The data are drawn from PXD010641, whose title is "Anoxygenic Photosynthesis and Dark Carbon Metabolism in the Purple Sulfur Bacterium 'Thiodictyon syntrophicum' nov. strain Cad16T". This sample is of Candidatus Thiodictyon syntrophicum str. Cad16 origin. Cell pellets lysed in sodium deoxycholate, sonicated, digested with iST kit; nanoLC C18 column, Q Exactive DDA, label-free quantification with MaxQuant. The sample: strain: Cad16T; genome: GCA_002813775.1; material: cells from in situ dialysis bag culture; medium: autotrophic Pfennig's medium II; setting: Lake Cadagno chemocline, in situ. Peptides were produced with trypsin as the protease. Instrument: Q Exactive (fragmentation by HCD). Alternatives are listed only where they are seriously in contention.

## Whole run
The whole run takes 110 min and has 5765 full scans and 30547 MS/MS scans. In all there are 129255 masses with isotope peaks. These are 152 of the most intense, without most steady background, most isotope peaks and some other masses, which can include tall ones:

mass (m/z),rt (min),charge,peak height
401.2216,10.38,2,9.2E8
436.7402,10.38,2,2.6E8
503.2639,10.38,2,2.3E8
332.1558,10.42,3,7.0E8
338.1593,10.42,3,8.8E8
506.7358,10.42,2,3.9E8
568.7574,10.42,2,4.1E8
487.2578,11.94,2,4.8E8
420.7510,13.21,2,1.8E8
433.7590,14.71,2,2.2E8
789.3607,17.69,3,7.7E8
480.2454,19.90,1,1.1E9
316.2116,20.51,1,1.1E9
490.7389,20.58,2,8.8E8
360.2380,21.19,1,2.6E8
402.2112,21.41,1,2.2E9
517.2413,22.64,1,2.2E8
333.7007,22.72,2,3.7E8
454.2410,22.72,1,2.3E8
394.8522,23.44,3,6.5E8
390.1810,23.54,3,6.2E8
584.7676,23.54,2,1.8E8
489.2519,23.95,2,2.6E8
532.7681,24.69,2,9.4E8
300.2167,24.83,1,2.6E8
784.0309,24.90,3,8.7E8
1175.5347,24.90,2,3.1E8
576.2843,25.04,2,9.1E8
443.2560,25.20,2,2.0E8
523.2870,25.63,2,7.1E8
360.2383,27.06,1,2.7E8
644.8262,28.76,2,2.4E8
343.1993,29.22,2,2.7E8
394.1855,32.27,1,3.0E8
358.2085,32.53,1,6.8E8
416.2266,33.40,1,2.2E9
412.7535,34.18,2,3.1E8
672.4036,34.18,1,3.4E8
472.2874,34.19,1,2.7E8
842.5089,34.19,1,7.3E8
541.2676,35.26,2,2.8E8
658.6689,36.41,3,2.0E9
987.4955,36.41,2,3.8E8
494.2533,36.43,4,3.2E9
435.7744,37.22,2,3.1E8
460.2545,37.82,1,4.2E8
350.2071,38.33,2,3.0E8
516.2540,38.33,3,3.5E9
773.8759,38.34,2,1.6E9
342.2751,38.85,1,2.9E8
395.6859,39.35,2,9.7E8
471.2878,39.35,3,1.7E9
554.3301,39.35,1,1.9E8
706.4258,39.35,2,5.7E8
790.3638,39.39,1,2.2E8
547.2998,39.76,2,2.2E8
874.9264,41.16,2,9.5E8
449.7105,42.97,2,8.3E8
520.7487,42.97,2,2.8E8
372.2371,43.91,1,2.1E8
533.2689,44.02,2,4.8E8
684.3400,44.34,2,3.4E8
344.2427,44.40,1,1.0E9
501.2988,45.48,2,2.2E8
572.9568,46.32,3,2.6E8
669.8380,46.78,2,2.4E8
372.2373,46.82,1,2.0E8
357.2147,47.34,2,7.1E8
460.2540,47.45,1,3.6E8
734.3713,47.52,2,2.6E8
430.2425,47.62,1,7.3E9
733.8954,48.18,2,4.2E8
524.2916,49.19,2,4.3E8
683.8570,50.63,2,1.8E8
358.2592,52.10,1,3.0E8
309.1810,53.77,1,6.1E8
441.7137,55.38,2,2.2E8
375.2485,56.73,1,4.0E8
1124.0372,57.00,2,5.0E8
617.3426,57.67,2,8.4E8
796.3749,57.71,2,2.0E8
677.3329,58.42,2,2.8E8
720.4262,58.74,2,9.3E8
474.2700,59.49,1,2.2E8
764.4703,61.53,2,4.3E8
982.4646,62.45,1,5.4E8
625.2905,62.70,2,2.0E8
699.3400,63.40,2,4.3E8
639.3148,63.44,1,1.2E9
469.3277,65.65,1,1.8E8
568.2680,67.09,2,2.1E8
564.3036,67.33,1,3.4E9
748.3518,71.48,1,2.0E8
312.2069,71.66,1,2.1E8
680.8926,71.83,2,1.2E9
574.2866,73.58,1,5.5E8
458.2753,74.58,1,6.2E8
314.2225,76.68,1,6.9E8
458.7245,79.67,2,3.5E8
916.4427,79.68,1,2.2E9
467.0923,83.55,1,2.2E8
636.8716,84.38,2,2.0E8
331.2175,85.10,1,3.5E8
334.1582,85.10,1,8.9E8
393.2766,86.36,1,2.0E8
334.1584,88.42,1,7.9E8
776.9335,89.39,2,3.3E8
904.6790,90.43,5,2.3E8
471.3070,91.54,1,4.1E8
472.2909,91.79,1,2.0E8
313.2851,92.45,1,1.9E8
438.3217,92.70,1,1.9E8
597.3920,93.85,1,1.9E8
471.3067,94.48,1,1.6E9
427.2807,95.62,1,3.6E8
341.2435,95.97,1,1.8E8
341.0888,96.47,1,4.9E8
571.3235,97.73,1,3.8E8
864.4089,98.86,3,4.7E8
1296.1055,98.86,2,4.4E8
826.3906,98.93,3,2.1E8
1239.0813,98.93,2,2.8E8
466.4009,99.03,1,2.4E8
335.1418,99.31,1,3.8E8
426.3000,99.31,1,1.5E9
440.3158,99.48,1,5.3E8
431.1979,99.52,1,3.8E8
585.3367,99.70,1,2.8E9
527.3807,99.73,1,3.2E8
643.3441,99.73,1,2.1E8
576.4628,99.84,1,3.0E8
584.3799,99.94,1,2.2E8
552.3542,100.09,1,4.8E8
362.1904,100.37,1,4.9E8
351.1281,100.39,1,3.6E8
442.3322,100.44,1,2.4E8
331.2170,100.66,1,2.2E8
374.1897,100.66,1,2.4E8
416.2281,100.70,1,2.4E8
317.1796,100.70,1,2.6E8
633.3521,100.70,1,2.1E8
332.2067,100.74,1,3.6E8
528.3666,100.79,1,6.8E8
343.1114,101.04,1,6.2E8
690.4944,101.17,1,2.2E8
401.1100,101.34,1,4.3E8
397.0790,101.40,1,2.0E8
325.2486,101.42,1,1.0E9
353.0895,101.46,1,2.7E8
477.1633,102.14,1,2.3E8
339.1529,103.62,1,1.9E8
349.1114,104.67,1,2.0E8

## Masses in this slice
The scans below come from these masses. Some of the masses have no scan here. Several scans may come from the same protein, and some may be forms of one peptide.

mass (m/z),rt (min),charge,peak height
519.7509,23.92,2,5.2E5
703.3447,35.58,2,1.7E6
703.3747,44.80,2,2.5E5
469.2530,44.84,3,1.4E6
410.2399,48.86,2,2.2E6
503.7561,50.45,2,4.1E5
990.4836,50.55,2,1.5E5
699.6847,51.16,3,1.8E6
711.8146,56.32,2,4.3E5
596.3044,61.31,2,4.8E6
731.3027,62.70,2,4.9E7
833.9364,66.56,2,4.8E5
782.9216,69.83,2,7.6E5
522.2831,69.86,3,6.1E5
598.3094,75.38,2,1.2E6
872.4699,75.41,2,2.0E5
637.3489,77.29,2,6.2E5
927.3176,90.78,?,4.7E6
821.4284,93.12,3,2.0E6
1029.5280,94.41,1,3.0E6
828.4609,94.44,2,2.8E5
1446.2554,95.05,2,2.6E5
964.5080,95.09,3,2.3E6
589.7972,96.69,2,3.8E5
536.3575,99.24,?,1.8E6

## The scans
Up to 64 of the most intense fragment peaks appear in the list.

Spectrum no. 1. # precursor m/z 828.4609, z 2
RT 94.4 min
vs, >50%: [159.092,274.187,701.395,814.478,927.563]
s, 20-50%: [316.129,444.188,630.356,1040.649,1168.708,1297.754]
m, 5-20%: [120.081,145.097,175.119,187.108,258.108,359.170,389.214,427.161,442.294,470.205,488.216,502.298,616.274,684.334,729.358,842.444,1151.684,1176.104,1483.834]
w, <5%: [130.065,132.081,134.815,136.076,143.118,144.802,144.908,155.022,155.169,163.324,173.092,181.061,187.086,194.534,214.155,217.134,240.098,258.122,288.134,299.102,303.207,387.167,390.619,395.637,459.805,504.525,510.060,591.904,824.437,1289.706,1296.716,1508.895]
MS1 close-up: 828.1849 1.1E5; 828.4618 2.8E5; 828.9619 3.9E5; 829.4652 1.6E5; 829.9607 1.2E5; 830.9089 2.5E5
Sequence: TAWEQILLAQLDVR
Confidence: 99%
Assignments:
927.563	y8
274.187	y2
814.478	y7
159.092	immonium W
701.395	y6
1040.649	y9
630.356	y5
1168.708	y10
444.188	int WEQ
1297.754	y11
316.129	int WE
729.358	b6
359.170	b3
175.119	y1
389.214	y3
842.444	b7
616.274	b5
145.097	a2
258.108	int EQ
502.298	y4
1151.684	y10-17
488.216	b4
1483.834	y12
470.205	b4-18
288.134	int WE-28
824.437	b7-18
258.122	int AW
240.098	int EQ-18
387.167	int AWE
173.092	b2

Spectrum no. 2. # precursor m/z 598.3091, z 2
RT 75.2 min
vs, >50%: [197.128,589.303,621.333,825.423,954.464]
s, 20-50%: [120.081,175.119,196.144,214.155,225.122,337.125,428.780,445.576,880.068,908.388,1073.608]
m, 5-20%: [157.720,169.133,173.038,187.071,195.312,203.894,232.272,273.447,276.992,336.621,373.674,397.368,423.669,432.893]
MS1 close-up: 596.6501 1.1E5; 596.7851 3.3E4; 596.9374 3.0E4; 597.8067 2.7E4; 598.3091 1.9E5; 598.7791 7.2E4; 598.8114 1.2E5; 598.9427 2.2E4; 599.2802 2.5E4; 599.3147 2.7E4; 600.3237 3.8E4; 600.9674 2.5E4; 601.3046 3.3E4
Sequence: QIEGFGELFR
Confidence: 90%
Assignments:
954.464	y8
825.423	y7
621.333	y5
589.303	prec-18^2
120.081	immonium F
214.155	a2
175.119	y1
225.122	b2-17
187.071	int EG

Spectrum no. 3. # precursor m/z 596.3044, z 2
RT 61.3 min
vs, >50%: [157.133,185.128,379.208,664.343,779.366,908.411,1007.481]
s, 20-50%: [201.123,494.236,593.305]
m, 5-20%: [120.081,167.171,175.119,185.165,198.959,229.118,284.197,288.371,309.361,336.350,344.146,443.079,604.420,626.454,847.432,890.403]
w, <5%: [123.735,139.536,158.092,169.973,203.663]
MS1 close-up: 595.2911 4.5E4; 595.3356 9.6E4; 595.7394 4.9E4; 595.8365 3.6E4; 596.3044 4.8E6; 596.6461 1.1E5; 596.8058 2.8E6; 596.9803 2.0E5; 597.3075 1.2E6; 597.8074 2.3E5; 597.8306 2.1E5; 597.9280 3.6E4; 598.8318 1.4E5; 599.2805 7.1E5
Sequence: ALVEDAVDFGR
Confidence: 99%
Assignments:
908.411	y8
185.128	b2
779.366	y7
157.133	a2
1007.481	y9
379.208	y3
664.343	y6
593.305	y5
201.123	int VE-28
494.236	y4
229.118	int VE
890.403	y8-18
175.119	y1
284.197	b3
344.146	int VED
120.081	immonium F
158.092	y1-17

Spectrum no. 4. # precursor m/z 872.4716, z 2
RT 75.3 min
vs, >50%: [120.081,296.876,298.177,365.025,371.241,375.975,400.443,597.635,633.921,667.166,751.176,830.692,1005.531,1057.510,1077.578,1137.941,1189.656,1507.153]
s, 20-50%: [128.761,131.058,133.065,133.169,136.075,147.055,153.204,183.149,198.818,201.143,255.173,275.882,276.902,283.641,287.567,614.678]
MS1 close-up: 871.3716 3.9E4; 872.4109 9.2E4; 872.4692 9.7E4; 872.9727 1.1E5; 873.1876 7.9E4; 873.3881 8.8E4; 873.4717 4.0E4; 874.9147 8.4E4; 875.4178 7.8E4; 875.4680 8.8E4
Sequence: no reliable match

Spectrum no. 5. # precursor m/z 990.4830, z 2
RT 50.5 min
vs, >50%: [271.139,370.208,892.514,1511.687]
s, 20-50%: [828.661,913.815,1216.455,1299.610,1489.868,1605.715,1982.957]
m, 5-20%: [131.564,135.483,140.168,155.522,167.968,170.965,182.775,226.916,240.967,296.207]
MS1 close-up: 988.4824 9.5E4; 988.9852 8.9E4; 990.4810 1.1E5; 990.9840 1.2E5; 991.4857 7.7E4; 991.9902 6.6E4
Sequence: AAQVVPDPDAEPTGADEGIK
Confidence: 60%
Assignments:
1511.687	y15
271.139	b3
370.208	b4
1299.610	y13

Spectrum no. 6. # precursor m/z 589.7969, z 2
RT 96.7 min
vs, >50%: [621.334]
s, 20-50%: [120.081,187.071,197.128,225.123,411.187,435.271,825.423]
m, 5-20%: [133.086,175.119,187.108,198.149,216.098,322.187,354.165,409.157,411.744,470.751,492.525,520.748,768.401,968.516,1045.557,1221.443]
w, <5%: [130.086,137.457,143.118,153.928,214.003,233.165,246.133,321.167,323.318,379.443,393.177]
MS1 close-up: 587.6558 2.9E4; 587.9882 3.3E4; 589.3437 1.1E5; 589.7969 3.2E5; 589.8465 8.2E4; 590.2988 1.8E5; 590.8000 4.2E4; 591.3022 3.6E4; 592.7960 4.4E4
Against scan 2, the neutral mass is about 17.02 Da lighter. The peaks in common include that scan's y1, y5 and y7.
Sequence: [Gln->pyro-Glu]-QIEGFGELFR
Confidence: 99%
Assignments:
621.334	y5
197.128	a2
187.071	int EG
435.271	y3
225.123	b2
120.081	immonium F
825.423	y7
411.187	b4
322.187	y2
175.119	y1
354.165	b3
768.401	y6
393.177	b4-18

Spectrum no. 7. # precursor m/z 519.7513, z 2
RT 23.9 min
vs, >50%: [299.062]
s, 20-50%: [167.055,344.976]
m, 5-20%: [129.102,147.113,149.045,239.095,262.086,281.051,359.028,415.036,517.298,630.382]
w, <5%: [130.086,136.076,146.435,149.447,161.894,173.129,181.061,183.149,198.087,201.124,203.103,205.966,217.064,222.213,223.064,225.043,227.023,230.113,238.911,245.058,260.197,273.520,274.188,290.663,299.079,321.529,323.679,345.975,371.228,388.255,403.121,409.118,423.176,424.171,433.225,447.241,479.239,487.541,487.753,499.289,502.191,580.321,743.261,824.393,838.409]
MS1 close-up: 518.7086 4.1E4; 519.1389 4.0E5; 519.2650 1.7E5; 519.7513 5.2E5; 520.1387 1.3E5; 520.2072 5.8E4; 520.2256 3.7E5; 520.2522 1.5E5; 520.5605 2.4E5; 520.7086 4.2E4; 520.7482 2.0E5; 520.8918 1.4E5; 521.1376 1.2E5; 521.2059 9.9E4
Sequence: M[Oxidation]NM[Oxidation]LEQLK
Confidence: 90%
Assignments:
147.113	y1
630.382	y5
517.298	y4
262.086	b2
129.102	y1-18
130.086	y1-17
371.228	y3-17
388.255	y3
487.753	prec-64^2
198.087	b2-64
260.197	y2
499.289	y4-18
409.118	b3
245.058	b2-17

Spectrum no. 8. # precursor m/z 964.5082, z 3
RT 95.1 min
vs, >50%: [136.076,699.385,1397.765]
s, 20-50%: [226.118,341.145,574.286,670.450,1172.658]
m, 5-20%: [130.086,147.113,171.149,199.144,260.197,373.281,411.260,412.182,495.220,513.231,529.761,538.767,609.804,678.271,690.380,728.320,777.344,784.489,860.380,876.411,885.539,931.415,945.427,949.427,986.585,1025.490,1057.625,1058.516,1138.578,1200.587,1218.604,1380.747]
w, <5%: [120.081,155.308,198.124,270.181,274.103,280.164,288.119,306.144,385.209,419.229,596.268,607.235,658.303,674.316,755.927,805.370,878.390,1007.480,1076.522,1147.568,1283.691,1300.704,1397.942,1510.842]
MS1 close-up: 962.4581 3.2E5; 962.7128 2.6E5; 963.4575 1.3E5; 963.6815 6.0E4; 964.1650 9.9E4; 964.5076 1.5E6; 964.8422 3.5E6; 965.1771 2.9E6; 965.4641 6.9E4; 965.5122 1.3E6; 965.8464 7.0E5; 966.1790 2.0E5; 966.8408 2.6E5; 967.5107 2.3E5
Sequence: VVADTGDFASIAAYLPQDATTNPSLLLK
Confidence: 99%
Assignments:
1397.765	y13
699.385	y13^2
136.076	immonium Y
670.450	y6
1172.658	y11
341.145	int PQD
226.118	int PQ
171.149	a2
199.144	b2
885.539	y8
986.585	y9
945.427	b10-18
373.281	y3
784.489	y7
1057.625	y10
1218.604	b13
412.182	int PQDA
876.411	b9
513.231	int PQDAT
690.380	y13-18^2
1058.516	b11-18
147.113	y1
1200.587	b13-18
260.197	y2
1380.747	y13-17
130.086	y1-17
411.260	int PSLL
1076.522	b11
306.144	int FAS
1300.704	y12
270.181	b3
288.119	int ADT
755.927	y14^2
385.209	b4
419.229	int FASI
1510.842	y14
658.303	b7
274.103	int DTG
805.370	b8
120.081	immonium F
1283.691	y12-17
198.124	int PQ-28
1147.568	b12

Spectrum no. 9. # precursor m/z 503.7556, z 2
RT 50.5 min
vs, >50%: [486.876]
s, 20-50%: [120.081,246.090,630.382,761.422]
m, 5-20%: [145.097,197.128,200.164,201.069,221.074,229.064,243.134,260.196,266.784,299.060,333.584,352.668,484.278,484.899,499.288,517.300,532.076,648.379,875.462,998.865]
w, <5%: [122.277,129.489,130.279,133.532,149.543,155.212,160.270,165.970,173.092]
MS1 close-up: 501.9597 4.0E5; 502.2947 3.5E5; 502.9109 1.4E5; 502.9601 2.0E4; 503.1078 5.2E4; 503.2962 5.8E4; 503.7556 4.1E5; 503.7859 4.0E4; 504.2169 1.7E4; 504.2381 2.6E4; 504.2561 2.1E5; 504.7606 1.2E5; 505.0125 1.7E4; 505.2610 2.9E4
Compared with scan 7, this peptide measures about 31.99 Da lighter. Shared peaks include scan 7's y2, y4 and y5.
Sequence: MNMLEQLK
Confidence: 99%
Assignments:
246.090	b2
630.382	y5
761.422	y6
260.196	y2
875.462	y7
517.300	y4
229.064	b2-17
499.288	y4-18
484.278	int LEQL

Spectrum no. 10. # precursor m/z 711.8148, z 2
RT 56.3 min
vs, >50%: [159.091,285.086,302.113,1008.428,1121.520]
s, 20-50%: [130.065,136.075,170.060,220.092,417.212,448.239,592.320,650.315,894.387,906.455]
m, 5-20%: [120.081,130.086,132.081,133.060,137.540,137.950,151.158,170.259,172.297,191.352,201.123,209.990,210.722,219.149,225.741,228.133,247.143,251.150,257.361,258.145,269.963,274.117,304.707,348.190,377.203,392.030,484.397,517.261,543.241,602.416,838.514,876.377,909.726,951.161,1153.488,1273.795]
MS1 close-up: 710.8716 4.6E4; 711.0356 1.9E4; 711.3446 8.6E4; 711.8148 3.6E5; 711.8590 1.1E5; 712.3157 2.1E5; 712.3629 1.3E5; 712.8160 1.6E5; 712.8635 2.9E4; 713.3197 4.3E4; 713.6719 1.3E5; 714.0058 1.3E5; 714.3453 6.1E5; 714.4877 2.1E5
Sequence: WDLNEDAMATEK
Confidence: 99%
Assignments:
159.091	immonium W
302.113	b2
1121.520	y10
1008.428	y9
650.315	y6
894.387	y8
448.239	y4
876.377	y8-18
377.203	y3
274.117	a2
258.145	y2-18
130.086	y1-17
228.133	int LN

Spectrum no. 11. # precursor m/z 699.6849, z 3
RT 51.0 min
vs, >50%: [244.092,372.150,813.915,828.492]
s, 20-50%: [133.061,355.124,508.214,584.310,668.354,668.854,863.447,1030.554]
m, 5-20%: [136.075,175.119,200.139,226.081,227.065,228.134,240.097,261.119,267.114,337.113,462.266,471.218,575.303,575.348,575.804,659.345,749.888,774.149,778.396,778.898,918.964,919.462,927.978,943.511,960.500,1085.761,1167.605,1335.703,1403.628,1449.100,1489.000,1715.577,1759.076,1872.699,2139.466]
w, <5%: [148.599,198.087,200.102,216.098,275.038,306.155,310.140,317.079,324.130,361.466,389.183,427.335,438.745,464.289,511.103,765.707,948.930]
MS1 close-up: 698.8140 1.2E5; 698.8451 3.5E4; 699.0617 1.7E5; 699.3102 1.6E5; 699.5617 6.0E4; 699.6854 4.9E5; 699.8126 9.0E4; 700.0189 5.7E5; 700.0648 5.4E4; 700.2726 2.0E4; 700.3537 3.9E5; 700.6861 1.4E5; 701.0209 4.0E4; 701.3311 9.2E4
Sequence: DQQVAGYPAHSDPGVLSVTR
Confidence: 99%
Assignments:
828.492	y8
244.092	b2
813.915	y16^2
372.150	b3
668.854	y13^2 13C
668.354	y13^2
584.310	y11^2
1030.554	y10
508.214	int PAHSD
355.124	b3-17
863.447	y17^2
227.065	b2-17
778.898	y15^2 13C
136.075	immonium Y
1335.703	y13
1167.605	y11
919.462	y18-17^2 13C
575.348	y5
778.396	y15^2
943.511	y9
462.266	y4
749.888	y14^2
228.134	int QV
200.139	int QV-28
918.964	y18-17^2
575.804	y11-18^2 13C
471.218	b4
175.119	y1
575.303	y11-18^2
226.081	b2-18
659.345	y13-18^2
389.183	int AGYP
216.098	a2
306.155	int PAH

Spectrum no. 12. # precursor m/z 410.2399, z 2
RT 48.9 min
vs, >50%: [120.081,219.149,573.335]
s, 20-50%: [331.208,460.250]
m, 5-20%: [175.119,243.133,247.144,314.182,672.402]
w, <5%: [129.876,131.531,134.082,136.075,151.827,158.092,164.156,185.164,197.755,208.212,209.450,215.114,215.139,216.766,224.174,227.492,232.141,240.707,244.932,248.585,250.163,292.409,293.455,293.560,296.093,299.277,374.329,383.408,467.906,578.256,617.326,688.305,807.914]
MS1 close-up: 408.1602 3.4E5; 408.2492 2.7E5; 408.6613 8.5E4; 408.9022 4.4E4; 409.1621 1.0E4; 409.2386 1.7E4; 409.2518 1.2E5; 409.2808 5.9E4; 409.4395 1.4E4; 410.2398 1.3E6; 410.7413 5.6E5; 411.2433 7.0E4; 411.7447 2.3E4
Sequence: FVLEVGR
Confidence: 99%
Assignments:
573.335	y5
120.081	immonium F
219.149	a2
331.208	y3
460.250	y4
247.144	b2
175.119	y1
672.402	y6
314.182	y3-17
243.133	int LE
215.139	int LE-28
215.114	y2-17
232.141	y2
158.092	y1-17

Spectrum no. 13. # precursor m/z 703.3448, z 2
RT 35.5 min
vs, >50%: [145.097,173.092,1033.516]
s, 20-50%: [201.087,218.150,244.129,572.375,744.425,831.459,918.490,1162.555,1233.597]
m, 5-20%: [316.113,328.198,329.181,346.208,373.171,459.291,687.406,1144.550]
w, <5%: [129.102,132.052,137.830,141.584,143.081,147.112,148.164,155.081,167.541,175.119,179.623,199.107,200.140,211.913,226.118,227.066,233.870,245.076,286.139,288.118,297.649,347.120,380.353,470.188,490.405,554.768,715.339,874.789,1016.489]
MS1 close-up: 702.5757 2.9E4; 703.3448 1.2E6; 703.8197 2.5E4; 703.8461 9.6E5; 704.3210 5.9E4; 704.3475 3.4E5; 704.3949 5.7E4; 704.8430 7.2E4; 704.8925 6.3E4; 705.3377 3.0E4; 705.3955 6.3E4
Sequence: TAAEDSSGDLLQAK
Confidence: 99%
Assignments:
173.092	b2
1033.516	y10
145.097	a2
918.490	y9
244.129	b3
831.459	y8
201.087	int AE
1233.597	y12
572.375	y5
1162.555	y11
218.150	y2
744.425	y7
459.291	y4
316.113	int AED
346.208	y3
328.198	y3-18
1144.550	y11-18
329.181	y3-17
687.406	y6
373.171	b4
147.112	y1
129.102	y1-18
286.139	int GDL
1016.489	y10-17
470.188	b5-18
155.081	b2-18
143.081	int AA
245.076	int ED
200.140	y2-18
347.120	int DSSG
227.066	int ED-18
226.118	b3-18

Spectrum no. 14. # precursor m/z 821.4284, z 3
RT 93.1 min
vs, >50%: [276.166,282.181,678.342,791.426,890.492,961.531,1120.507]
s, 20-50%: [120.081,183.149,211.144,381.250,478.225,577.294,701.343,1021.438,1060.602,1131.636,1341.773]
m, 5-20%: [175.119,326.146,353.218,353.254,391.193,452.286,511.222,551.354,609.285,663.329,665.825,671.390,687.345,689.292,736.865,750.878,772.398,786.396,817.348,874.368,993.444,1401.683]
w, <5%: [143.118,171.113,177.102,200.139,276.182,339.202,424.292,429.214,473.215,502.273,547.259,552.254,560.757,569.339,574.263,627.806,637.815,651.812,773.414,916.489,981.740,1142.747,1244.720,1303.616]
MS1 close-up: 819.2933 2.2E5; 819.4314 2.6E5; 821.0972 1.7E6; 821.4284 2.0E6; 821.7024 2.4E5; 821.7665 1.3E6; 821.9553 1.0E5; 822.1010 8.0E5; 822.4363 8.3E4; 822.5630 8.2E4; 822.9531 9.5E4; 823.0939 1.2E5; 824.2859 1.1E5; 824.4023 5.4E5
Sequence: STHFTDQGFVPLAVAVLTVSDTR with an M+1 precursor
Confidence: 99%
Assignments:
276.166	y2
678.342	y6
1120.507	b10
282.181	int PLA
961.531	y9
791.426	y7
890.492	y8
211.144	int PL
1021.438	b9
1341.773	y13
577.294	y5
701.343	b13^2
183.149	int PL-28
1060.602	y10
478.225	y4
120.081	immonium F
381.250	int VPLA
1131.636	y11
175.119	y1
391.193	y3
874.368	b8
452.286	int PLAVA
993.444	a9
326.146	b3
551.354	int PLAVAV
689.292	b6
750.878	b14^2
609.285	b11^2
786.396	b15^2
511.222	b9^2
817.348	b7
1401.683	b13
665.825	b12^2
671.390	y13^2
171.113	int AV
560.757	b10^2
1244.720	y12
574.263	b5
473.215	b4
773.414	y7-18
143.118	int AV-28

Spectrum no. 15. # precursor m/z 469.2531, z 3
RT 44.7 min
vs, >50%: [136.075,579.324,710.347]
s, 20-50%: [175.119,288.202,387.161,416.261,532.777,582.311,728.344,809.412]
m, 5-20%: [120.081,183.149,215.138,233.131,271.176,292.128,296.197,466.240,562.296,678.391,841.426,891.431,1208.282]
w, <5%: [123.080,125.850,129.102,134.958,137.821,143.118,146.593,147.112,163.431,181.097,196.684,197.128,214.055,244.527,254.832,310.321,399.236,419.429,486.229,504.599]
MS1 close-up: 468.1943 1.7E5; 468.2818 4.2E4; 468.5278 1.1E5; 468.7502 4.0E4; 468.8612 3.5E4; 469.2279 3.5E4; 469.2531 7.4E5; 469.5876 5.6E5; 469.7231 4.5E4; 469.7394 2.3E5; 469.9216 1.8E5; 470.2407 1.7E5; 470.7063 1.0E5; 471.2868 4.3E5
Sequence: ELVRDDVYQLR
Confidence: 99%
Assignments:
710.347	b6-18
579.324	y4
136.075	immonium Y
416.261	y3
175.119	y1
582.311	y9^2
288.202	y2
387.161	int RDD
809.412	b7-18
532.777	y8^2
562.296	y4-17
292.128	int YQ
271.176	y2-17
678.391	y5
215.138	a2
486.229	int VRDD
399.236	y3-17

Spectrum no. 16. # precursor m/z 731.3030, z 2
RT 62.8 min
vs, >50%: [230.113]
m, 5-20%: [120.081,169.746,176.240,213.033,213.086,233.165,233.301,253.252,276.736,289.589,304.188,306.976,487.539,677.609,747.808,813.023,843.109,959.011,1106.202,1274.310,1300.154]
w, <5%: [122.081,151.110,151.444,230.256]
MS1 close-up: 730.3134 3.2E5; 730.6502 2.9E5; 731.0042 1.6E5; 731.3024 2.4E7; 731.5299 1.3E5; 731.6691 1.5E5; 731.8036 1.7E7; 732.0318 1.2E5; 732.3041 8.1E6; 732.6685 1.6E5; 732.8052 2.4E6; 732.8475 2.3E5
Sequence: no confident match

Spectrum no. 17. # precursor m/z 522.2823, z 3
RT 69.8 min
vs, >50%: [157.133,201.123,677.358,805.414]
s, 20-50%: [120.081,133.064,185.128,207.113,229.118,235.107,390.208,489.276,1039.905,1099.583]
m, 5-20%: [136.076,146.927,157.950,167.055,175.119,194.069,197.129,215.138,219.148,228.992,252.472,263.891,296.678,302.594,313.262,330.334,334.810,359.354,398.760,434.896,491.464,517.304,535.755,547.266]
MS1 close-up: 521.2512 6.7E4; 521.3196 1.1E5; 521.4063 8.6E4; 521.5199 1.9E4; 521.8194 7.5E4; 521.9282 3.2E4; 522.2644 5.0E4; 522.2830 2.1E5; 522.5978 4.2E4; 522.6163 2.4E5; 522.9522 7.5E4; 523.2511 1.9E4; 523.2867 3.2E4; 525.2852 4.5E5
Sequence: ALSFVEIGASTVQSR
Confidence: 90%
Assignments:
157.133	a2
677.358	y6
805.414	y8
201.123	int LS
185.128	b2
489.276	y4
390.208	y3
207.113	int SF-28
229.118	int VE
120.081	immonium F
235.107	int SF
175.119	y1

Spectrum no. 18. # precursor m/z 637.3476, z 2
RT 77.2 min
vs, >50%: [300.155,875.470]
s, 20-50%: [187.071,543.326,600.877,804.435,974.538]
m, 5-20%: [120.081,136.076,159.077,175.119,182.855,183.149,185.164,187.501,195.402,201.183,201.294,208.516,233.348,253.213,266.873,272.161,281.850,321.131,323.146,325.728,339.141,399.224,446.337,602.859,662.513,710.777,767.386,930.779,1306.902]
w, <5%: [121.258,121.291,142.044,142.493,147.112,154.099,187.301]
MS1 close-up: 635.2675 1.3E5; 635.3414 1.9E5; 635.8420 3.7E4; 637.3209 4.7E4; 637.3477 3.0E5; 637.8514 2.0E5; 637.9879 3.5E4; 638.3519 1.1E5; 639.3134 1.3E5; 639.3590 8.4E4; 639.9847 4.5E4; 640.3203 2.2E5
Sequence: DALVANFPGLTR
Confidence: 99%
Assignments:
875.470	y8
300.155	b3
543.326	y5
804.435	y7
187.071	b2
974.538	y9
120.081	immonium F
272.161	a3
159.077	a2
399.224	b4
175.119	y1

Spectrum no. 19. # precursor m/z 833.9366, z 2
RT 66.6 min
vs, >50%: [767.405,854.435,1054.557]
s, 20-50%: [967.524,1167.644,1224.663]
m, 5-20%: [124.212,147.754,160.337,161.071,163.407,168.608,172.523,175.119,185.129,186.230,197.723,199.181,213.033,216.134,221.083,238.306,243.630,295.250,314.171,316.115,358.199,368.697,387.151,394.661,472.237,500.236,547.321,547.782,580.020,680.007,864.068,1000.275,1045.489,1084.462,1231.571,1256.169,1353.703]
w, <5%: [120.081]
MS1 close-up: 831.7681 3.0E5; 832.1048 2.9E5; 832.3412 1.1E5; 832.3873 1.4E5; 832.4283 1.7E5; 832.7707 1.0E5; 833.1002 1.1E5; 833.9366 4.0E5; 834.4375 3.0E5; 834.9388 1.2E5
Sequence: IAEEGLSLSGYSSVVR
Confidence: 99%
Assignments:
854.435	y8
1054.557	y10
767.405	y7
1224.663	y12
967.524	y9
1167.644	y11
547.321	y5
1353.703	y13
314.171	b3
500.236	b5
472.237	a5
175.119	y1
387.151	int AEEG
316.115	int EEG
185.129	b2

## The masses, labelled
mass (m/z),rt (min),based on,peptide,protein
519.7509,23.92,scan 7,M[Oxidation]NM[Oxidation]LEQLK,tal
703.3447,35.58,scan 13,TAAEDSSGDLLQAK,Molybdenum cofactor biosynthesis protein B (A0A2K8UCQ6)
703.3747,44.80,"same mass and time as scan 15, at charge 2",ELVRDDVYQLR,Molybdenum cofactor biosynthesis protein B (A0A2K8UCQ6)
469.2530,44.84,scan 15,ELVRDDVYQLR,Molybdenum cofactor biosynthesis protein B (A0A2K8UCQ6)
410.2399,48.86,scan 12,FVLEVGR,tal
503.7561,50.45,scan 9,MNMLEQLK,tal
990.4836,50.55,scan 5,AAQVVPDPDAEPTGADEGIK (uncertain),"der, if the peptide is right"
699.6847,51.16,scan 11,DQQVAGYPAHSDPGVLSVTR,tal
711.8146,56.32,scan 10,WDLNEDAMATEK,tal
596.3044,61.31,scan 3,ALVEDAVDFGR,tal
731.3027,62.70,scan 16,no label,-
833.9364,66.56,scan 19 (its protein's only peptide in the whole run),IAEEGLSLSGYSSVVR,Uncharacterized protein (A0A2K8U8Z6) (rests on one peptide)
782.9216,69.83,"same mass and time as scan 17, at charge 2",ALSFVEIGASTVQSR,Molybdenum cofactor biosynthesis protein B (A0A2K8UCQ6)
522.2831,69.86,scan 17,ALSFVEIGASTVQSR,Molybdenum cofactor biosynthesis protein B (A0A2K8UCQ6)
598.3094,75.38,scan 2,QIEGFGELFR,Molybdenum cofactor biosynthesis protein B (A0A2K8UCQ6)
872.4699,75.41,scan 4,no label,-
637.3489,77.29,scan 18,DALVANFPGLTR,der
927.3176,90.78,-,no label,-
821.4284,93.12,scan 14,STHFTDQGFVPLAVAVLTVSDTR with an M+1 precursor,Molybdenum cofactor biosynthesis protein B (A0A2K8UCQ6)
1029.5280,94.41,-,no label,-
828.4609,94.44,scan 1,TAWEQILLAQLDVR,Molybdenum cofactor biosynthesis protein B (A0A2K8UCQ6)
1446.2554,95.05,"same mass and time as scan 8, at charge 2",VVADTGDFASIAAYLPQDATTNPSLLLK,tal
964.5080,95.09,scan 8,VVADTGDFASIAAYLPQDATTNPSLLLK,tal
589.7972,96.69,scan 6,[Gln->pyro-Glu]-QIEGFGELFR,Molybdenum cofactor biosynthesis protein B (A0A2K8UCQ6)
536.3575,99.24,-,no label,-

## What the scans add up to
- Scans 1, 2, 6, 13, 14, 15 and 17: 6 peptides of Molybdenum cofactor biosynthesis protein B (THSYN_22075, A0A2K8UCQ6, Candidatus Thiodictyon). These scans cover residues 2-38, 50-60, 100-124 and 147-160 of its 176 residues.
- Scans 3, 7, 8, 9, 10, 11 and 12: 6 peptides of Transaldolase (tal, A0A2K8U6Z8, Candidatus Thiodictyon). These scans cover residues 1-8, 13-40, 49-59, 190-209, 286-297 and 315-321 of its 323 residues.